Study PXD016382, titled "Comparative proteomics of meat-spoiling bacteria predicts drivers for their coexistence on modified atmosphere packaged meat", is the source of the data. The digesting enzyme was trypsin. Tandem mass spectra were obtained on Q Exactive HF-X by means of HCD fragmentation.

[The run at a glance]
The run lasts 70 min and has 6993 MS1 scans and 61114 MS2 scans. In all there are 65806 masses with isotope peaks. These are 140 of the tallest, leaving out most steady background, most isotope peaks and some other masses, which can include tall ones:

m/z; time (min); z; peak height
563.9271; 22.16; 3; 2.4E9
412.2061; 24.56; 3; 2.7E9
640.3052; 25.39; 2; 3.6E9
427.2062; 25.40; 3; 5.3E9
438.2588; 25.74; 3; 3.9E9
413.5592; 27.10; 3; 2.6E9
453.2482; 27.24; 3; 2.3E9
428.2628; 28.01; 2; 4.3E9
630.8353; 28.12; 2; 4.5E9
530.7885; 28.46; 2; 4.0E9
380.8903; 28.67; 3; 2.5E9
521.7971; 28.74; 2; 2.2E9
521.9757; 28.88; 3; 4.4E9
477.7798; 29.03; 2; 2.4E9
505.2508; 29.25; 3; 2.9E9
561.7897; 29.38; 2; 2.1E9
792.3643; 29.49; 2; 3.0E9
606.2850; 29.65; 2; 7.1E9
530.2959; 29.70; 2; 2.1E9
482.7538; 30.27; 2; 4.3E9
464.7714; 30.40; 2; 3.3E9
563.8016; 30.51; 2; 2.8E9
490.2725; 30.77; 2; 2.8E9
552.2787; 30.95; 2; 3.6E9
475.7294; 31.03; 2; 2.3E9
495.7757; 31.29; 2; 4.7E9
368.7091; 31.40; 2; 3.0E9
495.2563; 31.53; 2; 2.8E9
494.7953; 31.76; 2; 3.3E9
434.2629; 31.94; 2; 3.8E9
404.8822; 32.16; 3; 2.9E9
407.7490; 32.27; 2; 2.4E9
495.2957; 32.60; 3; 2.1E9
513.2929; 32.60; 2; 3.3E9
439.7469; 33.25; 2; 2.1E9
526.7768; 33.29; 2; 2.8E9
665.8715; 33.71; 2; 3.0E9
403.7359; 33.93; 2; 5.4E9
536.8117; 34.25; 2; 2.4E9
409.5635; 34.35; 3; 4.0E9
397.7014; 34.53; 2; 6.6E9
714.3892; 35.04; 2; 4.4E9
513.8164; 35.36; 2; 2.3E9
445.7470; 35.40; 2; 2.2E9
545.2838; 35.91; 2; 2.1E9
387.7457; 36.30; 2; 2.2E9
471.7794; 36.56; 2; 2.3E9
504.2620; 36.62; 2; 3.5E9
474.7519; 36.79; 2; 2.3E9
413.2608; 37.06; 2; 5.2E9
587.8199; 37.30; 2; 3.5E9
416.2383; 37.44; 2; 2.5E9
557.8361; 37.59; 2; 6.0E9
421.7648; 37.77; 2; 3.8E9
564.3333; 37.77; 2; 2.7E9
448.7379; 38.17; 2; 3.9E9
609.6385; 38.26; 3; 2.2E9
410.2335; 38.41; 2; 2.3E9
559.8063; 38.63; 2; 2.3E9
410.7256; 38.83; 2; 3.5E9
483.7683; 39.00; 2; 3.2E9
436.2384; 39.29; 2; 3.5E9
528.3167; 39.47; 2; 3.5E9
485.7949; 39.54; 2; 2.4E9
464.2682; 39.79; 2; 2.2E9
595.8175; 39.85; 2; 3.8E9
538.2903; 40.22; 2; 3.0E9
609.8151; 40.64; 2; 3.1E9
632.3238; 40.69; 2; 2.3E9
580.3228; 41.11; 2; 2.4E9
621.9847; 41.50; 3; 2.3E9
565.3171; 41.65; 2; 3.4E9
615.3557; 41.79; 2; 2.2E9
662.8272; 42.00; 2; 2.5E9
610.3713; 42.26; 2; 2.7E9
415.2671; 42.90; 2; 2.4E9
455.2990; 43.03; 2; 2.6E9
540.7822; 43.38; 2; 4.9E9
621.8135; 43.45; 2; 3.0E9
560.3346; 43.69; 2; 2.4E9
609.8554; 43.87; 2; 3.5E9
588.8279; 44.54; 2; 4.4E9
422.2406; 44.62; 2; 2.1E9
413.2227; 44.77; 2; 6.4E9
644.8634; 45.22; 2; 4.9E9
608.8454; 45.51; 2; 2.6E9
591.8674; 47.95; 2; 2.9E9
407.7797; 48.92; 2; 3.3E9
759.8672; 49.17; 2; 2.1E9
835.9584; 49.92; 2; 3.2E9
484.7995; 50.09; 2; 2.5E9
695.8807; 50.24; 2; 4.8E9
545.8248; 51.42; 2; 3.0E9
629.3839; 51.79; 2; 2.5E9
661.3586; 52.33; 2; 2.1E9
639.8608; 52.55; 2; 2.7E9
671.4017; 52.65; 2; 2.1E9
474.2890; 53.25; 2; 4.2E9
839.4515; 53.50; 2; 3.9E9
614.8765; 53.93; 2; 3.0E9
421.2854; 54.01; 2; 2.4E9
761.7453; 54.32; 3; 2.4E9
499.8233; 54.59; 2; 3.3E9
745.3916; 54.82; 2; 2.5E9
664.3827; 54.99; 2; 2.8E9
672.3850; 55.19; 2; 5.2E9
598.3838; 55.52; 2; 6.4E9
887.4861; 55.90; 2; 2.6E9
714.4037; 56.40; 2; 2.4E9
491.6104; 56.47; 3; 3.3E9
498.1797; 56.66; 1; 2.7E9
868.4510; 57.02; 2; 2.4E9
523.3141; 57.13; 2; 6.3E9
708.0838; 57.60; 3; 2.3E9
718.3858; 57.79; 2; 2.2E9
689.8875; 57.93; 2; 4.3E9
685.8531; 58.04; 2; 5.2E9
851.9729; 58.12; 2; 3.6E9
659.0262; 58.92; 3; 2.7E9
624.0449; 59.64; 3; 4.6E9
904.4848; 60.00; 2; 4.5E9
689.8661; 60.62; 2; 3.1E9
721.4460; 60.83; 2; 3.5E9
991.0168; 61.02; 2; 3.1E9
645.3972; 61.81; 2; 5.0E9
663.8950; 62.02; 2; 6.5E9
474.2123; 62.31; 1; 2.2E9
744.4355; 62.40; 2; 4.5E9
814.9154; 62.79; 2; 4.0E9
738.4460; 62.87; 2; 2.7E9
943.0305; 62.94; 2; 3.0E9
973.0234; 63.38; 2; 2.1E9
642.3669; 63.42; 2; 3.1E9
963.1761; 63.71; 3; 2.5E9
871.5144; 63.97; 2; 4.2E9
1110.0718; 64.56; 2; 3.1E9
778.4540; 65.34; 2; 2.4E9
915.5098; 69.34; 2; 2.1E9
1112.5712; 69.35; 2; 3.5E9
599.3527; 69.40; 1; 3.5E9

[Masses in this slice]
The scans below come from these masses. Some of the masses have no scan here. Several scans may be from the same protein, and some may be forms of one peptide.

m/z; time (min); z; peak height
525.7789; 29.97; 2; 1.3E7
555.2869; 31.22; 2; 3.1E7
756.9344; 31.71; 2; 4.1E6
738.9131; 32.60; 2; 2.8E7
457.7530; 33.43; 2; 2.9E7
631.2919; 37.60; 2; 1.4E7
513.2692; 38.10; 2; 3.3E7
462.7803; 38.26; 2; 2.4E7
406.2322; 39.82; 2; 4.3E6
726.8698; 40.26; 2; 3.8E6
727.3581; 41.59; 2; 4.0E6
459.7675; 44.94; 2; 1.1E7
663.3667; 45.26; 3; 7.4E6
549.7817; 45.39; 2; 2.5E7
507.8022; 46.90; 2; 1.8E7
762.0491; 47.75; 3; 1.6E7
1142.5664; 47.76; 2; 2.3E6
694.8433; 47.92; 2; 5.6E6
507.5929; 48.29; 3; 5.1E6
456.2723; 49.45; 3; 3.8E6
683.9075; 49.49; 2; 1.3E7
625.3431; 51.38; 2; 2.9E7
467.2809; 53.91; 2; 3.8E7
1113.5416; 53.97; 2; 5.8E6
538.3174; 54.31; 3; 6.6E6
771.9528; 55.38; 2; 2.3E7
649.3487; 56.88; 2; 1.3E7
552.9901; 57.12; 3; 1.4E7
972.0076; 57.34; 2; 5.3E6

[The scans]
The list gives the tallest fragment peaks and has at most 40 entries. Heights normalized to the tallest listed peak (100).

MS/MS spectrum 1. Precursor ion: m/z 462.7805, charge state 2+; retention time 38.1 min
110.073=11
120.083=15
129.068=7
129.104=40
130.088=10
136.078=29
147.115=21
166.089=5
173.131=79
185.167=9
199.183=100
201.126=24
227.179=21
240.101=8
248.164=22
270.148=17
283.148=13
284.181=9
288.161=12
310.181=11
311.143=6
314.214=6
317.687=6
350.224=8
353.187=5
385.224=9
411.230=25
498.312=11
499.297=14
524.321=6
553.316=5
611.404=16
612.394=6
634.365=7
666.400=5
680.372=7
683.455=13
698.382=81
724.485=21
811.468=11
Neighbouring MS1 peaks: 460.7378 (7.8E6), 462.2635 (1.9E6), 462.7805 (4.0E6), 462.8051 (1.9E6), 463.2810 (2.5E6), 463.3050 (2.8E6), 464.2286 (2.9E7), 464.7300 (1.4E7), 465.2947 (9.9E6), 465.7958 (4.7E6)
Top candidate: LISSIYTK
How sure: high, 99%
Protein: PD-(D/E)XK motif protein (MX635_10175, A0AAW8REZ8)
Ion assignments: 129.10 = y1-H2O, 130.09 = y1-NH3, 136.08 = immonium Y, 147.12 = y1, 173.13 = int IS-CO, 199.18 = a2, 201.13 = int IS, 227.18 = b2, 248.16 = y2, 270.15 = int ISS-H2O, 288.16 = int ISS, 314.21 = b3, 411.23 = y3, 524.32 = y4, 680.37 = y6-H2O, 698.38 = y6, 811.47 = y7

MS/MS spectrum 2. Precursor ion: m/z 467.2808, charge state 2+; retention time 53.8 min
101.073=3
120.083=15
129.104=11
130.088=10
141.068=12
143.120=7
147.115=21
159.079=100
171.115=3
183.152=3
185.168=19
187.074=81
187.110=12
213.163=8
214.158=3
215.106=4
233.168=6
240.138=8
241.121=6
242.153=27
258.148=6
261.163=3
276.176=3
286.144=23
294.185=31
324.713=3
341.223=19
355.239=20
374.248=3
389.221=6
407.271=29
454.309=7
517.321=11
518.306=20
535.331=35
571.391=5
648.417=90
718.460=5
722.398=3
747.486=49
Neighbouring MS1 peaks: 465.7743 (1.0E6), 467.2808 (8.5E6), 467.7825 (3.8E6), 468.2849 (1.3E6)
Top candidate: DAVIQLFK
How sure: high, 99%
Protein: Cellulose synthase (CKN69_04575, A0A7Z8CZB3)
Ion assignments: 101.07 = immonium Q, 120.08 = immonium F, 129.10 = y1-H2O, 130.09 = y1-NH3, 143.12 = int AV-CO, 147.12 = y1, 159.08 = a2, 171.12 = int AV, 185.17 = int VI-CO, 187.07 = b2, 213.16 = int VI, 214.16 = int IQ-CO, 233.17 = int LF-CO, 242.15 = int IQ, 258.15 = a3, 261.16 = int LF, 276.18 = y2-H2O, 286.14 = b3, 294.19 = y2, 324.71 = y5^2, 341.22 = int VIQ, 355.24 = int IQL, 374.25 = y6^2, 389.22 = int QLF, 407.27 = y3, 454.31 = int VIQL, 517.32 = y4-H2O, 518.31 = y4-NH3, 535.33 = y4, 648.42 = y5, 747.49 = y6

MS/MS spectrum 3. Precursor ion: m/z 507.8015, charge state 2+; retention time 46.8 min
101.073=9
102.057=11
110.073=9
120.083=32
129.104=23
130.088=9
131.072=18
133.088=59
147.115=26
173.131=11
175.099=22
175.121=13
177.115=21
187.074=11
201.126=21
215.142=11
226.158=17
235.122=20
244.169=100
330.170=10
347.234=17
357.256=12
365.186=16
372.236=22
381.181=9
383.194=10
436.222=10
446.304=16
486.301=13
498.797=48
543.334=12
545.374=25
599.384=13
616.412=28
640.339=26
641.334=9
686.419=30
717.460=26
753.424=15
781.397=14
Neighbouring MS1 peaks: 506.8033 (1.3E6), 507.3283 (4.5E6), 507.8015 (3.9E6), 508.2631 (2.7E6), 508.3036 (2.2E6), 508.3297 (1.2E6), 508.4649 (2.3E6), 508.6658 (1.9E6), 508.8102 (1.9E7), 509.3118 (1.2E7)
Top candidate: QSLSLEIPK
How sure: high, 99%
Protein: Cellulose synthase (CKN69_04575, A0A7Z8CZB3)
Ion assignments: 101.07 = a1, 102.06 = immonium E, 129.10 = y1-H2O, 130.09 = y1-NH3, 147.12 = y1, 226.16 = y2-H2O, 244.17 = y2, 330.17 = int SLE, 357.26 = y3, 486.30 = y4, 498.80 = precursor-H2O^2, 599.38 = y5, 640.34 = b6-H2O, 686.42 = y6, 753.42 = b7-H2O

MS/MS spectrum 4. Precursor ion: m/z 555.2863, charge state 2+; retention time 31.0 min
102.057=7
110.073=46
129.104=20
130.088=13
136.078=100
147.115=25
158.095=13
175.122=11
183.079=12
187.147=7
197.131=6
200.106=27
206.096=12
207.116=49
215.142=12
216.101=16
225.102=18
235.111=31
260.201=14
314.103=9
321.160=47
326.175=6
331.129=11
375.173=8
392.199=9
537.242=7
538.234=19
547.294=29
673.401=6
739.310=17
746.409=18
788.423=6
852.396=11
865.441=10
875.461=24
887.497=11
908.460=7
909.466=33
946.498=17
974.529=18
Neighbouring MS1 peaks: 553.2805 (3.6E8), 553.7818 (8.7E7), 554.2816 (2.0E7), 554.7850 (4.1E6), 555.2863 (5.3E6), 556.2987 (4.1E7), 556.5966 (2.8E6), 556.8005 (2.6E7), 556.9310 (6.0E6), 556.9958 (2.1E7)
Top candidate: YAEDNTGIVK
How sure: fairly high, 90%
Protein: a variant or close relative of Cellulose synthase (CKN69_04575, A0A7Z8CZB3)
Ion assignments: 102.06 = immonium E, 129.10 = y1-H2O, 130.09 = y1-NH3, 136.08 = immonium Y, 147.12 = y1, 207.12 = a2, 235.11 = b2, 331.13 = int DNT, 746.41 = y7, 875.46 = y8, 946.50 = y9

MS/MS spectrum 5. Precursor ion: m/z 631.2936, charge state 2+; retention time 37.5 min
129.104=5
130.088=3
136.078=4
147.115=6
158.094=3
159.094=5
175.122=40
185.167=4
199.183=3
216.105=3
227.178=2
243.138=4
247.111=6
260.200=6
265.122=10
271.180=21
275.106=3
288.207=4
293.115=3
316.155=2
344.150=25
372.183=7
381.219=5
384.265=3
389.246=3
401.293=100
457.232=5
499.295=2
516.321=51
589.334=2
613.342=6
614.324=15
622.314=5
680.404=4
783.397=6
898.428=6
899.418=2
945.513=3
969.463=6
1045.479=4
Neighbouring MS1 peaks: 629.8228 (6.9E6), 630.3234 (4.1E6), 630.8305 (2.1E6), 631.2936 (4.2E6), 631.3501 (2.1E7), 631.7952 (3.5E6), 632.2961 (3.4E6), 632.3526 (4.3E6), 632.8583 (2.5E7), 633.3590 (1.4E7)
Top candidate: EYADSDTVSFK
How sure: fairly high, 90%
Protein: Cellulose synthase (CKN69_04575, A0A7Z8CZB3)
Ion assignments: 129.10 = y1-H2O, 130.09 = y1-NH3, 136.08 = immonium Y, 147.12 = y1, 265.12 = a2, 275.11 = b2-H2O, 293.12 = b2, 381.22 = y3, 783.40 = y7, 898.43 = y8, 969.46 = y9

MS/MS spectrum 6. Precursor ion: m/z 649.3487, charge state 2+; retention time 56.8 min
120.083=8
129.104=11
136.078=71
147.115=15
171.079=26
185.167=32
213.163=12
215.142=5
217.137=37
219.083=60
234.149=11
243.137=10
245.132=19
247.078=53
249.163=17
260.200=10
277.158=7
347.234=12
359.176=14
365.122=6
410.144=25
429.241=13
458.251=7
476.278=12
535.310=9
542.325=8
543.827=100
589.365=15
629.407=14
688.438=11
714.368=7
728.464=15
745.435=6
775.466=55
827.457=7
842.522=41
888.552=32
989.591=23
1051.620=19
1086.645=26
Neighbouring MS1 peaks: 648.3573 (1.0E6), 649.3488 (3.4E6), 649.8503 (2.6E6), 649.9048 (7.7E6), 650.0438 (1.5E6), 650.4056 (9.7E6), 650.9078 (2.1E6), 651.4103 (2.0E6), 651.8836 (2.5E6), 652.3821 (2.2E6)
Top candidate: DMYLSVIEISK
How sure: high, 99%
Protein: PD-(D/E)XK motif protein (MX635_10175, A0AAW8REZ8)
Ion assignments: 129.10 = y1-H2O, 136.08 = immonium Y, 147.12 = y1, 215.14 = int IE-CO, 219.08 = a2, 234.15 = y2, 243.14 = int IE, 247.08 = b2, 249.16 = int YL-CO, 277.16 = int YL, 347.23 = y3, 410.14 = b3, 429.24 = int SVIE, 476.28 = y4, 589.37 = y5, 688.44 = y6, 775.47 = y7, 888.55 = y8, 1051.62 = y9
Looks chimeric with: LVPFNVNAAILK [z=2] - 213.16 = b2, 260.20 = y2, 629.41 = y6, 842.52 = y8, 989.59 = y9, 1086.65 = y10

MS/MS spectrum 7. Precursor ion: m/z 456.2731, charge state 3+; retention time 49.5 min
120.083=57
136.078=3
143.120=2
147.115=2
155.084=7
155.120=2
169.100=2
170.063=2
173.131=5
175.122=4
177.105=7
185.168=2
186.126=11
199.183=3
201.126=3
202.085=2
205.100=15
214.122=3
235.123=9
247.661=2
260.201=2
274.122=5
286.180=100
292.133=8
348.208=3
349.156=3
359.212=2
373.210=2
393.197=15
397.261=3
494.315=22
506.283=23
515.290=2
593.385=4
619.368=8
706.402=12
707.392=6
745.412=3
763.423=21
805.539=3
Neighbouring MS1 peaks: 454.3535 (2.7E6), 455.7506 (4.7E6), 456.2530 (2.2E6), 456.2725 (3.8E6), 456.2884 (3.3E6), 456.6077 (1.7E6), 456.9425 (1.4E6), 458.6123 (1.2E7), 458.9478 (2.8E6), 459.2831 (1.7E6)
Top candidate: NVNSFVLVPHIK
How sure: high, 99%
Protein: PD-(D/E)XK motif protein (MX635_10175, A0AAW8REZ8)
Ion assignments: 120.08 = immonium F, 147.12 = y1, 186.13 = a2, 214.12 = b2, 247.66 = y4^2, 260.20 = y2, 348.21 = int PHI, 349.16 = int NSF, 397.26 = y3, 494.32 = y4, 593.39 = y5, 805.54 = y7

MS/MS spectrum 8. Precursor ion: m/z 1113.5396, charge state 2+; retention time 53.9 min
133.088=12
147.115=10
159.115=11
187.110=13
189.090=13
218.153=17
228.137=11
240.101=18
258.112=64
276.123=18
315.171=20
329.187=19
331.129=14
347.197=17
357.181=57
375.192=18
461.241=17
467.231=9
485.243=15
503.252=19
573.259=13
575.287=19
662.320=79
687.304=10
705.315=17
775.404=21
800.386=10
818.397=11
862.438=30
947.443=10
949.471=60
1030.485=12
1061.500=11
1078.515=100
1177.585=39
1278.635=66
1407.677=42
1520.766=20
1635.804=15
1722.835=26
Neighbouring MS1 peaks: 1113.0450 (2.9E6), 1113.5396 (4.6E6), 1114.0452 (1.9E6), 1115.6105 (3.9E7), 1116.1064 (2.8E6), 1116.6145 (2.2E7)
Top candidate: STSVQSDLETVESSISNNEAK at M+1
How sure: high, 99%
Protein: NlpC/P60 domain-containing protein (CKN69_12760, A0A7Z8G3L0)
Ion assignments: 147.12 = y1, 159.12 = int SV-CO, 187.11 = int SV, 189.09 = b2, 218.15 = y2, 228.14 = int VQ, 258.11 = b3-H2O, 276.12 = b3, 315.17 = int SVQ, 329.19 = y3-H2O, 331.13 = int QSD, 347.20 = y3, 357.18 = b4-H2O, 375.19 = b4, 461.24 = y4, 485.24 = b5-H2O, 503.25 = b5, 573.26 = b6-NH3, 575.29 = y5, 662.32 = y6, 687.30 = b7-H2O, 705.32 = b7, 775.40 = y7, 800.39 = b8-H2O, 818.40 = b8, 862.44 = y8, 947.44 = b9, 949.47 = y9, 1030.49 = b10-H2O, 1078.52 = y10, 1177.59 = y11, 1278.64 = y12, 1407.68 = y13, 1520.77 = y14, 1635.80 = y15, 1722.84 = y16

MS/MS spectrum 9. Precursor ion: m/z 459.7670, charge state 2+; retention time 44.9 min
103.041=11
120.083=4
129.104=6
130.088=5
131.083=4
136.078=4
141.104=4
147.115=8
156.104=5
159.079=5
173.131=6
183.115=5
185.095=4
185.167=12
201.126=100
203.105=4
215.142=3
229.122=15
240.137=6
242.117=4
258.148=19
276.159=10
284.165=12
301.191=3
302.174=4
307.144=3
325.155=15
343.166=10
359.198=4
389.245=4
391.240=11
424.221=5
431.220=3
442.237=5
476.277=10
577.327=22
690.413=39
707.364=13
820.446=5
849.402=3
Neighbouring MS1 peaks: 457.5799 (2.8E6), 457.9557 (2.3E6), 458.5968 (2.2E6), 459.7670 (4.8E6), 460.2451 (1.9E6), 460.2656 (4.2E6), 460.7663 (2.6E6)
Top candidate: DIITSIEK
How sure: high, 99%
Protein: PD-(D/E)XK motif protein (MX635_10175, A0AAW8REZ8)
Ion assignments: 129.10 = y1-H2O, 130.09 = y1-NH3, 147.12 = y1, 201.13 = a2, 215.14 = int IT, 229.12 = b2, 258.15 = y2-H2O, 276.16 = y2, 284.17 = int ITS-H2O, 302.17 = int ITS, 389.25 = y3, 431.22 = int TSIE, 476.28 = y4, 577.33 = y5, 690.41 = y6

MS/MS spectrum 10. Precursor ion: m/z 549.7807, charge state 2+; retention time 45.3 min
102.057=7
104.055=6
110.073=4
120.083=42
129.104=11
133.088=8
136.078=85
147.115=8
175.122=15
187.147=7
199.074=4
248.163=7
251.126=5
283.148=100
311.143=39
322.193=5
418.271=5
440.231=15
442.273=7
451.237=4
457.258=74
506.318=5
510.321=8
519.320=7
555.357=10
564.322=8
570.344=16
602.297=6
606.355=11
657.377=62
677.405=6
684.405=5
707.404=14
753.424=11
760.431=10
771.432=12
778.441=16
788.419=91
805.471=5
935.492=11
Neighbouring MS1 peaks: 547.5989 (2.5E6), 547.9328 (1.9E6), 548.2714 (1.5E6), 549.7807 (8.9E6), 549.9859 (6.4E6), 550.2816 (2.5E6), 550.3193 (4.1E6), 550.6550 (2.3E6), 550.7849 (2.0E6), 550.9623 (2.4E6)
Top candidate: YFMSLPANR
How sure: high, 99%
Protein: Cellulose synthase (CKN69_04575, A0A7Z8CZB3)
Ion assignments: 104.06 = immonium M, 120.08 = immonium F, 136.08 = immonium Y, 175.12 = y1, 283.15 = a2, 311.14 = b2, 440.23 = y4-NH3, 457.26 = y4, 570.34 = y5, 657.38 = y6, 788.42 = y7, 935.49 = y8

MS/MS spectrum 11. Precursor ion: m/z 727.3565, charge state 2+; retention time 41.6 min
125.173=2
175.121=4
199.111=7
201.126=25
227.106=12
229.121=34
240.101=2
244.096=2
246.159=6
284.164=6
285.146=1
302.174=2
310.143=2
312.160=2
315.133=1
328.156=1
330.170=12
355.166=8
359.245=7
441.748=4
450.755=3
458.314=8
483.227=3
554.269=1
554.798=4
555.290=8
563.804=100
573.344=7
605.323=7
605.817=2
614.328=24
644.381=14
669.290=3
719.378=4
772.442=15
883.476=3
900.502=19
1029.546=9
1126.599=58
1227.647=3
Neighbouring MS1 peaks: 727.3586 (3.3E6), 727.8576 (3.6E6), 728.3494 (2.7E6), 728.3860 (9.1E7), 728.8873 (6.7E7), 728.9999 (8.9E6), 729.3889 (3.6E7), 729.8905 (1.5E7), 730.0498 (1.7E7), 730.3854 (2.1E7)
Top candidate: no reliable match

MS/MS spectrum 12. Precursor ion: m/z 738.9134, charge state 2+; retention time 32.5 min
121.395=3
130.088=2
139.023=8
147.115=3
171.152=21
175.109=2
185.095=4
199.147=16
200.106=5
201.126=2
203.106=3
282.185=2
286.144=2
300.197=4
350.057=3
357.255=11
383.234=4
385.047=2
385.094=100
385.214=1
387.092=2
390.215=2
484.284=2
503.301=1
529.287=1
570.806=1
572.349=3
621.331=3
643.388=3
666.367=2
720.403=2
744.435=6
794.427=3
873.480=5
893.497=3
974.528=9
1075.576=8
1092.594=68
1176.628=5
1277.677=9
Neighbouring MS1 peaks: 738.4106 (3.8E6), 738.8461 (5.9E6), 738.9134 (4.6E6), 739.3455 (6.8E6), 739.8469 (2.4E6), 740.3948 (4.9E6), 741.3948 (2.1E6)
Top candidate: VVTTTTETASQPLK at M+1
How sure: high, 99%
Protein: Cellulose synthase (CKN69_04575, A0A7Z8CZB3)
Ion assignments: 130.09 = y1-NH3, 147.12 = y1, 171.15 = a2, 199.15 = b2, 282.19 = b3-H2O, 300.20 = b3, 357.26 = y3, 383.23 = b4-H2O, 484.28 = b5-H2O, 529.29 = y10-H2O^2, 572.35 = y5, 643.39 = y6, 744.44 = y7, 873.48 = y8, 974.53 = y9, 1075.58 = y10, 1176.63 = y11, 1277.68 = y12

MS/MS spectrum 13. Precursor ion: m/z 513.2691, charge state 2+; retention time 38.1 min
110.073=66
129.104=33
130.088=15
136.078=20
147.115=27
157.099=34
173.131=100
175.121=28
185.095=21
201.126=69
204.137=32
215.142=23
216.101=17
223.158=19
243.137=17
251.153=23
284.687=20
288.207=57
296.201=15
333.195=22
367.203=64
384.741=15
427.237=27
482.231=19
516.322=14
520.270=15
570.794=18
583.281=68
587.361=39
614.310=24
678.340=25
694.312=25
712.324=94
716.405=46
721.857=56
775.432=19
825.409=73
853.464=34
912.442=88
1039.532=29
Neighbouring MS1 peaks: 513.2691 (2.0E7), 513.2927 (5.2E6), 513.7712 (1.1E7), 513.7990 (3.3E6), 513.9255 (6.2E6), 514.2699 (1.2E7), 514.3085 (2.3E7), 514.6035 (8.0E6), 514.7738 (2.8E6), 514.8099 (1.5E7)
Top candidate: LSIETDYGK
How sure: high, 99%
Protein: Cellulose synthase (CKN69_04575, A0A7Z8CZB3)
Ion assignments: 129.10 = y1-H2O, 130.09 = y1-NH3, 136.08 = immonium Y, 147.12 = y1, 173.13 = a2, 201.13 = b2, 204.14 = y2, 215.14 = int IE-CO, 243.14 = int IE, 296.20 = b3-H2O, 367.20 = y3, 482.23 = y4, 583.28 = y5, 694.31 = y6-H2O, 712.32 = y6, 825.41 = y7, 912.44 = y8

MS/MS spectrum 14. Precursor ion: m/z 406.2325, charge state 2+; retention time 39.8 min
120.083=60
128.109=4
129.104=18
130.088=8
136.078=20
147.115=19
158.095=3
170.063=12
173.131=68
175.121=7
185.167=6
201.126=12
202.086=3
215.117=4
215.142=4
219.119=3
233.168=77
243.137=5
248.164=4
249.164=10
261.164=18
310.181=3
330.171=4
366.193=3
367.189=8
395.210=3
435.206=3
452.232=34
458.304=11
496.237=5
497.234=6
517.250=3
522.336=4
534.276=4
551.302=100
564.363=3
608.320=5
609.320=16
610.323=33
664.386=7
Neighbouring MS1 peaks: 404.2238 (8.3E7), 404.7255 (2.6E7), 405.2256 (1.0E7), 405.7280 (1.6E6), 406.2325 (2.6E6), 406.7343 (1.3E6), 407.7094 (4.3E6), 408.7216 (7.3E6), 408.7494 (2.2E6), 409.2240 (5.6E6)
Top candidate: FIVGYGR
How sure: high, 99%
Protein: NlpC/P60 domain-containing protein (CKN69_12760, A0A7Z8G3L0)
Ion assignments: 120.08 = immonium F, 136.08 = immonium Y, 158.10 = y1-NH3, 175.12 = y1, 215.12 = y2-NH3, 233.17 = a2, 261.16 = b2, 395.21 = y3, 435.21 = y4-NH3, 452.23 = y4, 534.28 = y5-NH3, 551.30 = y5, 664.39 = y6

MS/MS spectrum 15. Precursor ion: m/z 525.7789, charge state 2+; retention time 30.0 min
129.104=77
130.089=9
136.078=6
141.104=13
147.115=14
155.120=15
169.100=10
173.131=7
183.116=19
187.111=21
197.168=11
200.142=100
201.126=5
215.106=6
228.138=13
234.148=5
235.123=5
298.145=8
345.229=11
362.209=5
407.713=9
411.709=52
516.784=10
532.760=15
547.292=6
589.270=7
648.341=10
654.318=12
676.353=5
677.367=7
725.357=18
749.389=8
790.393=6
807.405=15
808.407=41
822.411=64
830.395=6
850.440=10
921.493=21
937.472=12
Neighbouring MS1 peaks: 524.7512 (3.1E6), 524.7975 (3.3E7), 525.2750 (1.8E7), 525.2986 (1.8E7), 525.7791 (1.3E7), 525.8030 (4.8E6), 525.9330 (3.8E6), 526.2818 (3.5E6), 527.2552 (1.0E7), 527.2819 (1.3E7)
Top candidate: NLPAEYQSK at M+1
How sure: high, 99%
Protein: Cellulose synthase (CKN69_04575, A0A7Z8CZB3)
Ion assignments: 129.10 = y1-H2O, 130.09 = y1-NH3, 136.08 = immonium Y, 141.10 = int PA-CO, 147.12 = y1, 169.10 = int PA, 200.14 = a2, 228.14 = b2, 234.15 = y2, 298.15 = int PAE, 362.21 = y3, 411.71 = y7^2, 589.27 = int PAEYQ, 654.32 = y5, 725.36 = y6, 822.41 = y7

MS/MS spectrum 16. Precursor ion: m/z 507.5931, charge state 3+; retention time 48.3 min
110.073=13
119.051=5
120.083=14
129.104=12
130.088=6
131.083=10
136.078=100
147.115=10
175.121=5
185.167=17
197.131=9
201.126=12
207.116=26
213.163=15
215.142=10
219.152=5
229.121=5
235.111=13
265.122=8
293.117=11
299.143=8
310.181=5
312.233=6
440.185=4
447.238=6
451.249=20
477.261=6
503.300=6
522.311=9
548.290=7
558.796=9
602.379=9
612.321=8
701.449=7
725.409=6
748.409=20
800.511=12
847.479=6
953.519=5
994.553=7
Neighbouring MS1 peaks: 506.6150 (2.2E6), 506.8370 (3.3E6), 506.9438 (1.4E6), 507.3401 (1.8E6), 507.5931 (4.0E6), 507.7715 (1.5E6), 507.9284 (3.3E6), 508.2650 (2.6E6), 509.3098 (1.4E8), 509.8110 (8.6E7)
Top candidate: YAYEFVSLTHYK
How sure: high, 99%
Protein: PD-(D/E)XK motif protein (MX635_10175, A0AAW8REZ8)
Ion assignments: 110.07 = immonium H, 120.08 = immonium F, 129.10 = y1-H2O, 130.09 = y1-NH3, 136.08 = immonium Y, 147.12 = y1, 197.13 = int LT-H2O, 201.13 = int SL, 207.12 = a2, 215.14 = int LT, 235.11 = b2, 265.12 = int YE-CO, 293.12 = int YE, 310.18 = y2, 440.19 = int YEF, 447.24 = y3, 548.29 = y4, 748.41 = y6, 847.48 = y7, 994.55 = y8

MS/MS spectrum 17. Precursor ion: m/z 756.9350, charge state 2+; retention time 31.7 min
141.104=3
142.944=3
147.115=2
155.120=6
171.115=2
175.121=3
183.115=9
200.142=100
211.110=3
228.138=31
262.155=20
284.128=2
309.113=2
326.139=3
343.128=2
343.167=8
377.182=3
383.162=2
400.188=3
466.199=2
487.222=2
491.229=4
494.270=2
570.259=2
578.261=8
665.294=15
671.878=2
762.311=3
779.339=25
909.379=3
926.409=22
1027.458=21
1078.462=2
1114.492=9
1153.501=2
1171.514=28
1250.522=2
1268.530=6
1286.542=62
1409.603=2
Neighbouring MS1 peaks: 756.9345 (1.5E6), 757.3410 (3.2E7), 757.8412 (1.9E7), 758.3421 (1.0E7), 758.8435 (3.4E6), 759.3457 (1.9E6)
Top candidate: GLVQQQVADKEAVK
How sure: low, 60%
Protein: NlpC/P60 domain-containing protein (CKN69_12760, A0A7Z8G3L0), if the peptide is right
Ion assignments: 147.12 = y1, 171.12 = b2, 494.27 = y9^2, 671.88 = y12^2

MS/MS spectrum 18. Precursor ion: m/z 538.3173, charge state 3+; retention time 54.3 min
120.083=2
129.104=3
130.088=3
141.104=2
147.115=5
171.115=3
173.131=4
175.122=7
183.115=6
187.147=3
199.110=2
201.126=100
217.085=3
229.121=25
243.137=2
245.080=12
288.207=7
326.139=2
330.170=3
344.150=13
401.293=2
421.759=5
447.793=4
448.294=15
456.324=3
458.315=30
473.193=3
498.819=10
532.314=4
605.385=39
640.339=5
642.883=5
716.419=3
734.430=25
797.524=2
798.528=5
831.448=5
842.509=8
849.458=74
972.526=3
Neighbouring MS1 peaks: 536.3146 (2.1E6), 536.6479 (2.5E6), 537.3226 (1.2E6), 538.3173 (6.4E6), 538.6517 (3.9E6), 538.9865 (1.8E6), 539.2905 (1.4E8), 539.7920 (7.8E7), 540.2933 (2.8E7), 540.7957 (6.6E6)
Top candidate: QSLSLEIPKDLLEK
How sure: low, 60%
Protein: Cellulose synthase (CKN69_04575, A0A7Z8CZB3), if the peptide is right
Ion assignments: 130.09 = y1-NH3, 147.12 = y1, 421.76 = y7^2, 532.31 = precursor-H2O^3, 640.34 = b6-H2O, 642.88 = y11^2, 734.43 = y13-NH3^2, 842.51 = y7

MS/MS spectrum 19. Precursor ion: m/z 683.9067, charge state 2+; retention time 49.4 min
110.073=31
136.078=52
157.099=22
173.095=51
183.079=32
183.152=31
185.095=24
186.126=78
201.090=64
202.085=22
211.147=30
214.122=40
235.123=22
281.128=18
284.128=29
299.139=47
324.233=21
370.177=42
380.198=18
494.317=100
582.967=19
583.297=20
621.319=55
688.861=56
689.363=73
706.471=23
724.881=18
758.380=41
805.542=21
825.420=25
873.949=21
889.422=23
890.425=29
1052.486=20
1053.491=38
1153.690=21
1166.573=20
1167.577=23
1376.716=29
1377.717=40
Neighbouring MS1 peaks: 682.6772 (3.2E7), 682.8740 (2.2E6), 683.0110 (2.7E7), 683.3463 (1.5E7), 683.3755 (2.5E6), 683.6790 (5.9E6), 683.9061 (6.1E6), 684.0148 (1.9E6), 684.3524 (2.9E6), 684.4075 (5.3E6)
The same neutral mass as scan 7, in a different charge state and at about the same time. Recurring here: scan 7's b2, y4 and y7.
Top candidate: NVNSFVLVPHIK
How sure: fairly high, 90%
Protein: PD-(D/E)XK motif protein (MX635_10175, A0AAW8REZ8)
Ion assignments: 110.07 = immonium H, 186.13 = a2, 214.12 = b2, 494.32 = y4, 706.47 = y6, 805.54 = y7, 1153.69 = y10
Looks chimeric with: EATPSNAPILYMHGAFGNR [z=3] - 201.09 = b2, 621.32 = y6, 758.38 = y7, 889.42 = y8, 1052.49 = y9

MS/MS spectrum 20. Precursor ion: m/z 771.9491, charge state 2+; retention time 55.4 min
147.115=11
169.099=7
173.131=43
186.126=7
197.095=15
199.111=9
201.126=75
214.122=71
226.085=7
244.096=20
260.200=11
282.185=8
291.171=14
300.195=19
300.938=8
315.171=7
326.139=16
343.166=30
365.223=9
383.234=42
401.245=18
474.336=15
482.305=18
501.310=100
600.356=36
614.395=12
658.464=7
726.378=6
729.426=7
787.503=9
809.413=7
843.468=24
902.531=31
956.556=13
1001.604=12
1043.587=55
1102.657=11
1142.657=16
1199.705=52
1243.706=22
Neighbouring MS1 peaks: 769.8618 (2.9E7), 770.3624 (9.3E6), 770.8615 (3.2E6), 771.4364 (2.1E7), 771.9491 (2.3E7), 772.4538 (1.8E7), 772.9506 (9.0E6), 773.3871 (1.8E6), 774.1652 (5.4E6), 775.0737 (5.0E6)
Top candidate: SLVTVSINDIPIGSK
How sure: high, 99%
Protein: Cellulose synthase (CKN69_04575, A0A7Z8CZB3)
Ion assignments: 147.12 = y1, 173.13 = a2, 201.13 = b2, 282.19 = b3-H2O, 291.17 = y3, 300.20 = b3, 315.17 = int SIN, 383.23 = b4-H2O, 401.25 = b4, 482.31 = b5-H2O, 501.31 = y5, 614.40 = y6, 729.43 = y7, 843.47 = y8, 956.56 = y9, 1043.59 = y10, 1142.66 = y11, 1243.71 = y12
Looks chimeric with: VNEPTVDEAITILK [z=2] - 214.12 = b2, 260.20 = y2, 343.17 = b3, 474.34 = y4, 787.50 = y7, 902.53 = y8, 1001.60 = y9, 1102.66 = y10, 1199.71 = y11

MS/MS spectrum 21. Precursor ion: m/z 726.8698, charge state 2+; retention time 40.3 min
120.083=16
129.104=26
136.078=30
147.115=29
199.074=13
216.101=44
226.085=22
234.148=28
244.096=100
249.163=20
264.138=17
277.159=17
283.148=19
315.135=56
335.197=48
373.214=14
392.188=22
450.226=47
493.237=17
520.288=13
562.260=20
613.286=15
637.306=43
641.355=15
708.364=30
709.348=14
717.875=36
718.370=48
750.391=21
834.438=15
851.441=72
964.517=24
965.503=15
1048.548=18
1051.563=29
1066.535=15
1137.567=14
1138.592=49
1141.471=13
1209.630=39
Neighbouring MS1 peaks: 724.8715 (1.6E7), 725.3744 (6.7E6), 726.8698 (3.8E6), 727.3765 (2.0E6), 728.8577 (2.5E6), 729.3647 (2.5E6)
Top candidate: NEASSITISMNGTK
How sure: fairly high, 90%
Protein: Cellulose synthase (CKN69_04575, A0A7Z8CZB3)
Ion assignments: 129.10 = y1-H2O, 147.12 = y1, 216.10 = a2, 226.09 = b2-H2O, 244.10 = b2, 315.14 = b3, 637.31 = y6, 750.39 = y7, 851.44 = y8, 964.52 = y9, 1051.56 = y10, 1138.59 = y11, 1209.63 = y12

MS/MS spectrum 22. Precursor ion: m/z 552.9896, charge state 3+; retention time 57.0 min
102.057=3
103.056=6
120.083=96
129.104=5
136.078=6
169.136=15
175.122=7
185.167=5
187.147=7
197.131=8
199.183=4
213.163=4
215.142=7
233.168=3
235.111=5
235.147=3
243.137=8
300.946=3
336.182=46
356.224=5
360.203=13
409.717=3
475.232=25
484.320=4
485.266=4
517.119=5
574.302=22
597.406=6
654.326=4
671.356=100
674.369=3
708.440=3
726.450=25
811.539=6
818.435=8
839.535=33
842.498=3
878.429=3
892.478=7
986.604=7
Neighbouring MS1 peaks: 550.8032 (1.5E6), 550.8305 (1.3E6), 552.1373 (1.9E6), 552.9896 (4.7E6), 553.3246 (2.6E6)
Top candidate: KLLELELFPVDNAR
How sure: high, 99%
Protein: PD-(D/E)XK motif protein (MX635_10175, A0AAW8REZ8)
Ion assignments: 102.06 = immonium E, 120.08 = immonium F, 169.14 = b3-H2O^2, 175.12 = y1, 197.13 = int PV, 215.14 = int LE-CO, 243.14 = int LE, 336.18 = y6^2, 356.22 = int LLE, 360.20 = y3, 409.72 = y7^2, 475.23 = y4, 484.32 = b4, 485.27 = int LELE, 574.30 = y5, 597.41 = b5, 654.33 = y6-NH3, 671.36 = y6, 708.44 = b6-H2O, 726.45 = b6, 811.54 = a7, 839.54 = b7, 986.60 = b8

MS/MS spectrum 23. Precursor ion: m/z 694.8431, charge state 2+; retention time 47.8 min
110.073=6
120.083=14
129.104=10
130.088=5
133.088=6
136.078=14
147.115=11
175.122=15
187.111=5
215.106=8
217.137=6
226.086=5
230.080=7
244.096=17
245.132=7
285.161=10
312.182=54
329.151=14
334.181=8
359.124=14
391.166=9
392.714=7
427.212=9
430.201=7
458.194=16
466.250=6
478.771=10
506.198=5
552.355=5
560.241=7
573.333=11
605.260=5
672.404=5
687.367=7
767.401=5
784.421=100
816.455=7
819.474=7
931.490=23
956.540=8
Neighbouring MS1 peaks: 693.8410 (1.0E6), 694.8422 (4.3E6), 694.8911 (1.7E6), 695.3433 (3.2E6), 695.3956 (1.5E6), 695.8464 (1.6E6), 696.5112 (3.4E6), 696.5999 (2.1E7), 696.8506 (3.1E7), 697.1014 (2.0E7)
Top candidate: VDNEFPFIDHR
How sure: high, 99%
Protein: PD-(D/E)XK motif protein (MX635_10175, A0AAW8REZ8)
Ion assignments: 110.07 = immonium H, 120.08 = immonium F, 175.12 = y1, 187.11 = a2, 215.11 = b2, 217.14 = int FP-CO, 226.09 = int NE-H2O, 230.08 = int DN, 244.10 = int NE, 245.13 = int FP, 312.18 = y2, 329.15 = b3, 359.12 = int DNE, 391.17 = int NEF, 392.71 = y6^2, 427.21 = y3, 430.20 = a4, 458.19 = b4, 466.25 = y7^2, 506.20 = int DNEF, 605.26 = b5, 687.37 = y5, 767.40 = y6-NH3, 784.42 = y6, 931.49 = y7

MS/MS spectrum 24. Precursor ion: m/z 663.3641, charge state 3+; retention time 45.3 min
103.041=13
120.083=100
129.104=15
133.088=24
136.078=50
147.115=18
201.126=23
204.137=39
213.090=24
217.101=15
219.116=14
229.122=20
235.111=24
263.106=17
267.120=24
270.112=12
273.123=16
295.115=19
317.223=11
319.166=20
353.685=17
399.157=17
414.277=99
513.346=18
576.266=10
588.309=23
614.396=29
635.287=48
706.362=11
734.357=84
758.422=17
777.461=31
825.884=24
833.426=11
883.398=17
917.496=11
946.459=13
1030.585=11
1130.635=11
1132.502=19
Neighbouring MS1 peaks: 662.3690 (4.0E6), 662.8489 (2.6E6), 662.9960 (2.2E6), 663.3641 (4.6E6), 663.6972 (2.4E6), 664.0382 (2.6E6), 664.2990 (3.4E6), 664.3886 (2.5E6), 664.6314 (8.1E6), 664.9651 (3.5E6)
Top candidate: no peptide assigned

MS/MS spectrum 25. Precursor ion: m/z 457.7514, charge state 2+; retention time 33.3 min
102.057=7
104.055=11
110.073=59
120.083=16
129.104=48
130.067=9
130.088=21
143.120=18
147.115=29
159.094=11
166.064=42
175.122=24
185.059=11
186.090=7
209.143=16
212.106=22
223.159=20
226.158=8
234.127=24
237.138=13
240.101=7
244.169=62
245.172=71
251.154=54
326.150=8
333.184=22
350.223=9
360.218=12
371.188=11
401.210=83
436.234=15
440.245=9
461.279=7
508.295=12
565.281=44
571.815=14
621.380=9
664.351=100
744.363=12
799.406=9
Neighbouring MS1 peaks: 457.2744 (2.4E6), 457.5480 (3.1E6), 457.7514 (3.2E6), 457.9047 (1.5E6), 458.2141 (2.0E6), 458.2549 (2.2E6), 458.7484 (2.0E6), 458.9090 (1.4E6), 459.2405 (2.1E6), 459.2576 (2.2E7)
Top candidate: IHVEFNR
How sure: high, 99%
Protein: PD-(D/E)XK motif protein (MX635_10175, A0AAW8REZ8)
Ion assignments: 102.06 = immonium E, 110.07 = immonium H, 120.08 = immonium F, 175.12 = y1, 209.14 = int HV-CO, 223.16 = a2, 237.14 = int HV, 251.15 = b2, 350.22 = b3, 401.21 = y6^2, 436.23 = y3, 565.28 = y4, 664.35 = y5

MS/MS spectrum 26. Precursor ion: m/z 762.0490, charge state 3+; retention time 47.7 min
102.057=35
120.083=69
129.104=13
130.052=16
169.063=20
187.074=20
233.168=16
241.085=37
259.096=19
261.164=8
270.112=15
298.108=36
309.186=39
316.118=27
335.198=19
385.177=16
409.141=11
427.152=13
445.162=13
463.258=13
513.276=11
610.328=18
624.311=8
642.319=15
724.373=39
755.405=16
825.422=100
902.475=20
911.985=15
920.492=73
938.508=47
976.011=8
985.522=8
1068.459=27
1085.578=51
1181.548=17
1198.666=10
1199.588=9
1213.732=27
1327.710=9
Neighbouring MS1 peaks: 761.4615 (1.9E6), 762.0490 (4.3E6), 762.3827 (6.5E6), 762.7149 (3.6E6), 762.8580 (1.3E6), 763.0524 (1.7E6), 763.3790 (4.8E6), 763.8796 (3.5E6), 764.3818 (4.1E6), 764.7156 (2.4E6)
Top candidate: EGEEPTADKEIFITNFQSTK
How sure: high, 99%
Protein: Cellulose synthase (CKN69_04575, A0A7Z8CZB3)
Ion assignments: 102.06 = a1, 120.08 = immonium F, 129.10 = y1-H2O, 169.06 = b2-H2O, 187.07 = b2, 233.17 = int IF-CO, 241.09 = int EE-H2O, 259.10 = int EE, 261.16 = int IF, 298.11 = b3-H2O, 316.12 = b3, 335.20 = y3, 385.18 = int PTAD, 427.15 = b4-H2O, 445.16 = b4, 463.26 = y4, 513.28 = int PTADK, 610.33 = y5, 642.32 = int PTADKE, 724.37 = y6, 825.42 = y7, 911.99 = y16-NH3^2, 920.49 = y16^2, 938.51 = y8, 976.01 = y17-H2O^2, 1068.46 = b10-H2O, 1085.58 = y9, 1181.55 = b11-H2O, 1198.67 = y10, 1327.71 = y11

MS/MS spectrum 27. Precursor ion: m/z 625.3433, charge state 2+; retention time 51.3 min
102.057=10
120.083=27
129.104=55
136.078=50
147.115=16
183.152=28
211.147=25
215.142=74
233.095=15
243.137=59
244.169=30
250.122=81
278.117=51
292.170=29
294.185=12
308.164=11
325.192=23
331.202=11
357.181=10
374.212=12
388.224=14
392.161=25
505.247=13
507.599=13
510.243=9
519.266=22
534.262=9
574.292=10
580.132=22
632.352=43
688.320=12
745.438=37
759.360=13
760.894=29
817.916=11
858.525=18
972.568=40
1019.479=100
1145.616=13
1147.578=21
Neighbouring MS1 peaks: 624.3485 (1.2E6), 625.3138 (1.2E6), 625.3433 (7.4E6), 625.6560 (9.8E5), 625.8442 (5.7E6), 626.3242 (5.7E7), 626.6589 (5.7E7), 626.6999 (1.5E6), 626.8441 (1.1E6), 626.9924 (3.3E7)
Top candidate: NYNLILMGSPK
How sure: high, 99%
Protein: Cellulose synthase (CKN69_04575, A0A7Z8CZB3)
Ion assignments: 129.10 = y1-H2O, 136.08 = immonium Y, 147.12 = y1, 244.17 = y2, 250.12 = a2, 278.12 = b2, 308.16 = y6-NH3^2, 331.20 = y3, 388.22 = y4, 392.16 = b3, 505.25 = b4, 519.27 = y5, 632.35 = y6, 745.44 = y7, 858.53 = y8, 972.57 = y9

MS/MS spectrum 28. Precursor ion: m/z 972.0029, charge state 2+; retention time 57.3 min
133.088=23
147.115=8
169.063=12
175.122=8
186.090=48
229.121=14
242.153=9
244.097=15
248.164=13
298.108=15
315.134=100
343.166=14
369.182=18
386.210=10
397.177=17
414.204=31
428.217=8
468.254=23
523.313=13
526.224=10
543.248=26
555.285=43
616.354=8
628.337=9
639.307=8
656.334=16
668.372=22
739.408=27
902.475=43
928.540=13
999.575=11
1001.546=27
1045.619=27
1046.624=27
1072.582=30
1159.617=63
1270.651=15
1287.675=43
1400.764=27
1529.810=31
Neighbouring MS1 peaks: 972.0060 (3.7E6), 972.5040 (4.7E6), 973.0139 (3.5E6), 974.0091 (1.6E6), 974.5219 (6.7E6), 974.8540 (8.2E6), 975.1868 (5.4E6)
Top candidate: ANEVELQSAVYALSGYTK
How sure: high, 99%
Protein: Cellulose synthase (CKN69_04575, A0A7Z8CZB3)
Ion assignments: 147.12 = y1, 169.06 = b2-NH3, 186.09 = b2, 229.12 = int EV, 242.15 = int LQ, 244.10 = int NE, 248.16 = y2, 298.11 = b3-NH3, 315.13 = b3, 343.17 = int NEV, 386.21 = a4, 397.18 = b4-NH3, 414.20 = b4, 468.25 = y4, 526.22 = b5-NH3, 543.25 = b5, 555.29 = y5, 628.34 = a6, 639.31 = b6-NH3, 656.33 = b6, 668.37 = y6, 739.41 = y7, 902.48 = y8, 1001.55 = y9, 1072.58 = y10, 1159.62 = y11, 1270.65 = y12-NH3, 1287.68 = y12, 1400.76 = y13, 1529.81 = y14

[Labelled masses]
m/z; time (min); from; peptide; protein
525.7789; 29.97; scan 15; NLPAEYQSK at M+1; Cellulose synthase (A0A7Z8CZB3)
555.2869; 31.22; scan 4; YAEDNTGIVK; a variant or close relative of Cellulose synthase (A0A7Z8CZB3)
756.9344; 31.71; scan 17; GLVQQQVADKEAVK (uncertain); NlpC/P60 domain-containing protein (A0A7Z8G3L0), if the peptide is right
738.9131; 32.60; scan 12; VVTTTTETASQPLK at M+1; Cellulose synthase (A0A7Z8CZB3)
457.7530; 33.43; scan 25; IHVEFNR; PD-(D/E)XK motif protein (A0AAW8REZ8)
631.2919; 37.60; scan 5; EYADSDTVSFK; Cellulose synthase (A0A7Z8CZB3)
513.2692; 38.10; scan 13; LSIETDYGK; Cellulose synthase (A0A7Z8CZB3)
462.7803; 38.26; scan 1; LISSIYTK; PD-(D/E)XK motif protein (A0AAW8REZ8)
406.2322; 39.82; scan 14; FIVGYGR; NlpC/P60 domain-containing protein (A0A7Z8G3L0)
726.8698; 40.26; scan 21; NEASSITISMNGTK; Cellulose synthase (A0A7Z8CZB3)
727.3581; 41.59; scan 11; unassigned; -
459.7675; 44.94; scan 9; DIITSIEK; PD-(D/E)XK motif protein (A0AAW8REZ8)
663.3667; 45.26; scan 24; unassigned; -
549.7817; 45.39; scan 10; YFMSLPANR; Cellulose synthase (A0A7Z8CZB3)
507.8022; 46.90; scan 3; QSLSLEIPK; Cellulose synthase (A0A7Z8CZB3)
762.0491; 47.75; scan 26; EGEEPTADKEIFITNFQSTK; Cellulose synthase (A0A7Z8CZB3)
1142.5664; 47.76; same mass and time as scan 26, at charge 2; EGEEPTADKEIFITNFQSTK; Cellulose synthase (A0A7Z8CZB3)
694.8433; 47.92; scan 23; VDNEFPFIDHR; PD-(D/E)XK motif protein (A0AAW8REZ8)
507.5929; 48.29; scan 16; YAYEFVSLTHYK; PD-(D/E)XK motif protein (A0AAW8REZ8)
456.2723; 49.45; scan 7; NVNSFVLVPHIK; PD-(D/E)XK motif protein (A0AAW8REZ8)
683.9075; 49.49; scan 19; NVNSFVLVPHIK; PD-(D/E)XK motif protein (A0AAW8REZ8)
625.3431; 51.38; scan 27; NYNLILMGSPK; Cellulose synthase (A0A7Z8CZB3)
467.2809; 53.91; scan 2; DAVIQLFK; Cellulose synthase (A0A7Z8CZB3)
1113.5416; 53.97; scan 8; STSVQSDLETVESSISNNEAK at M+1; NlpC/P60 domain-containing protein (A0A7Z8G3L0)
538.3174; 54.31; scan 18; QSLSLEIPKDLLEK (uncertain); Cellulose synthase (A0A7Z8CZB3), if the peptide is right
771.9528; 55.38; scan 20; SLVTVSINDIPIGSK; Cellulose synthase (A0A7Z8CZB3)
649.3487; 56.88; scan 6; DMYLSVIEISK; PD-(D/E)XK motif protein (A0AAW8REZ8)
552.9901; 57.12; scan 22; KLLELELFPVDNAR; PD-(D/E)XK motif protein (A0AAW8REZ8)
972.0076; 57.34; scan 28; ANEVELQSAVYALSGYTK; Cellulose synthase (A0A7Z8CZB3)

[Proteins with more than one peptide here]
- Scans 1, 6, 7, 9, 16, 19, 22, 23 and 25: 8 peptides of PD-(D/E)XK motif protein (MX635_10175, A0AAW8REZ8). These scans cover residues 5-16, 83-90, 191-201, 215-222, 228-248 and 253-275 of its 305 residues.
- Scans 2, 3, 4, 5, 10, 12, 13, 15, 20, 21, 26, 27 and 28: 13 peptides of Cellulose synthase (CKN69_04575, A0A7Z8CZB3) or of its close relatives. Scan 18 may belong here too.
- Scans 8 and 14: 2 peptides of NlpC/P60 domain-containing protein (CKN69_12760, A0A7Z8G3L0). These scans cover residues 48-68 and 428-434 of its 435 residues. Scan 17 may belong here too.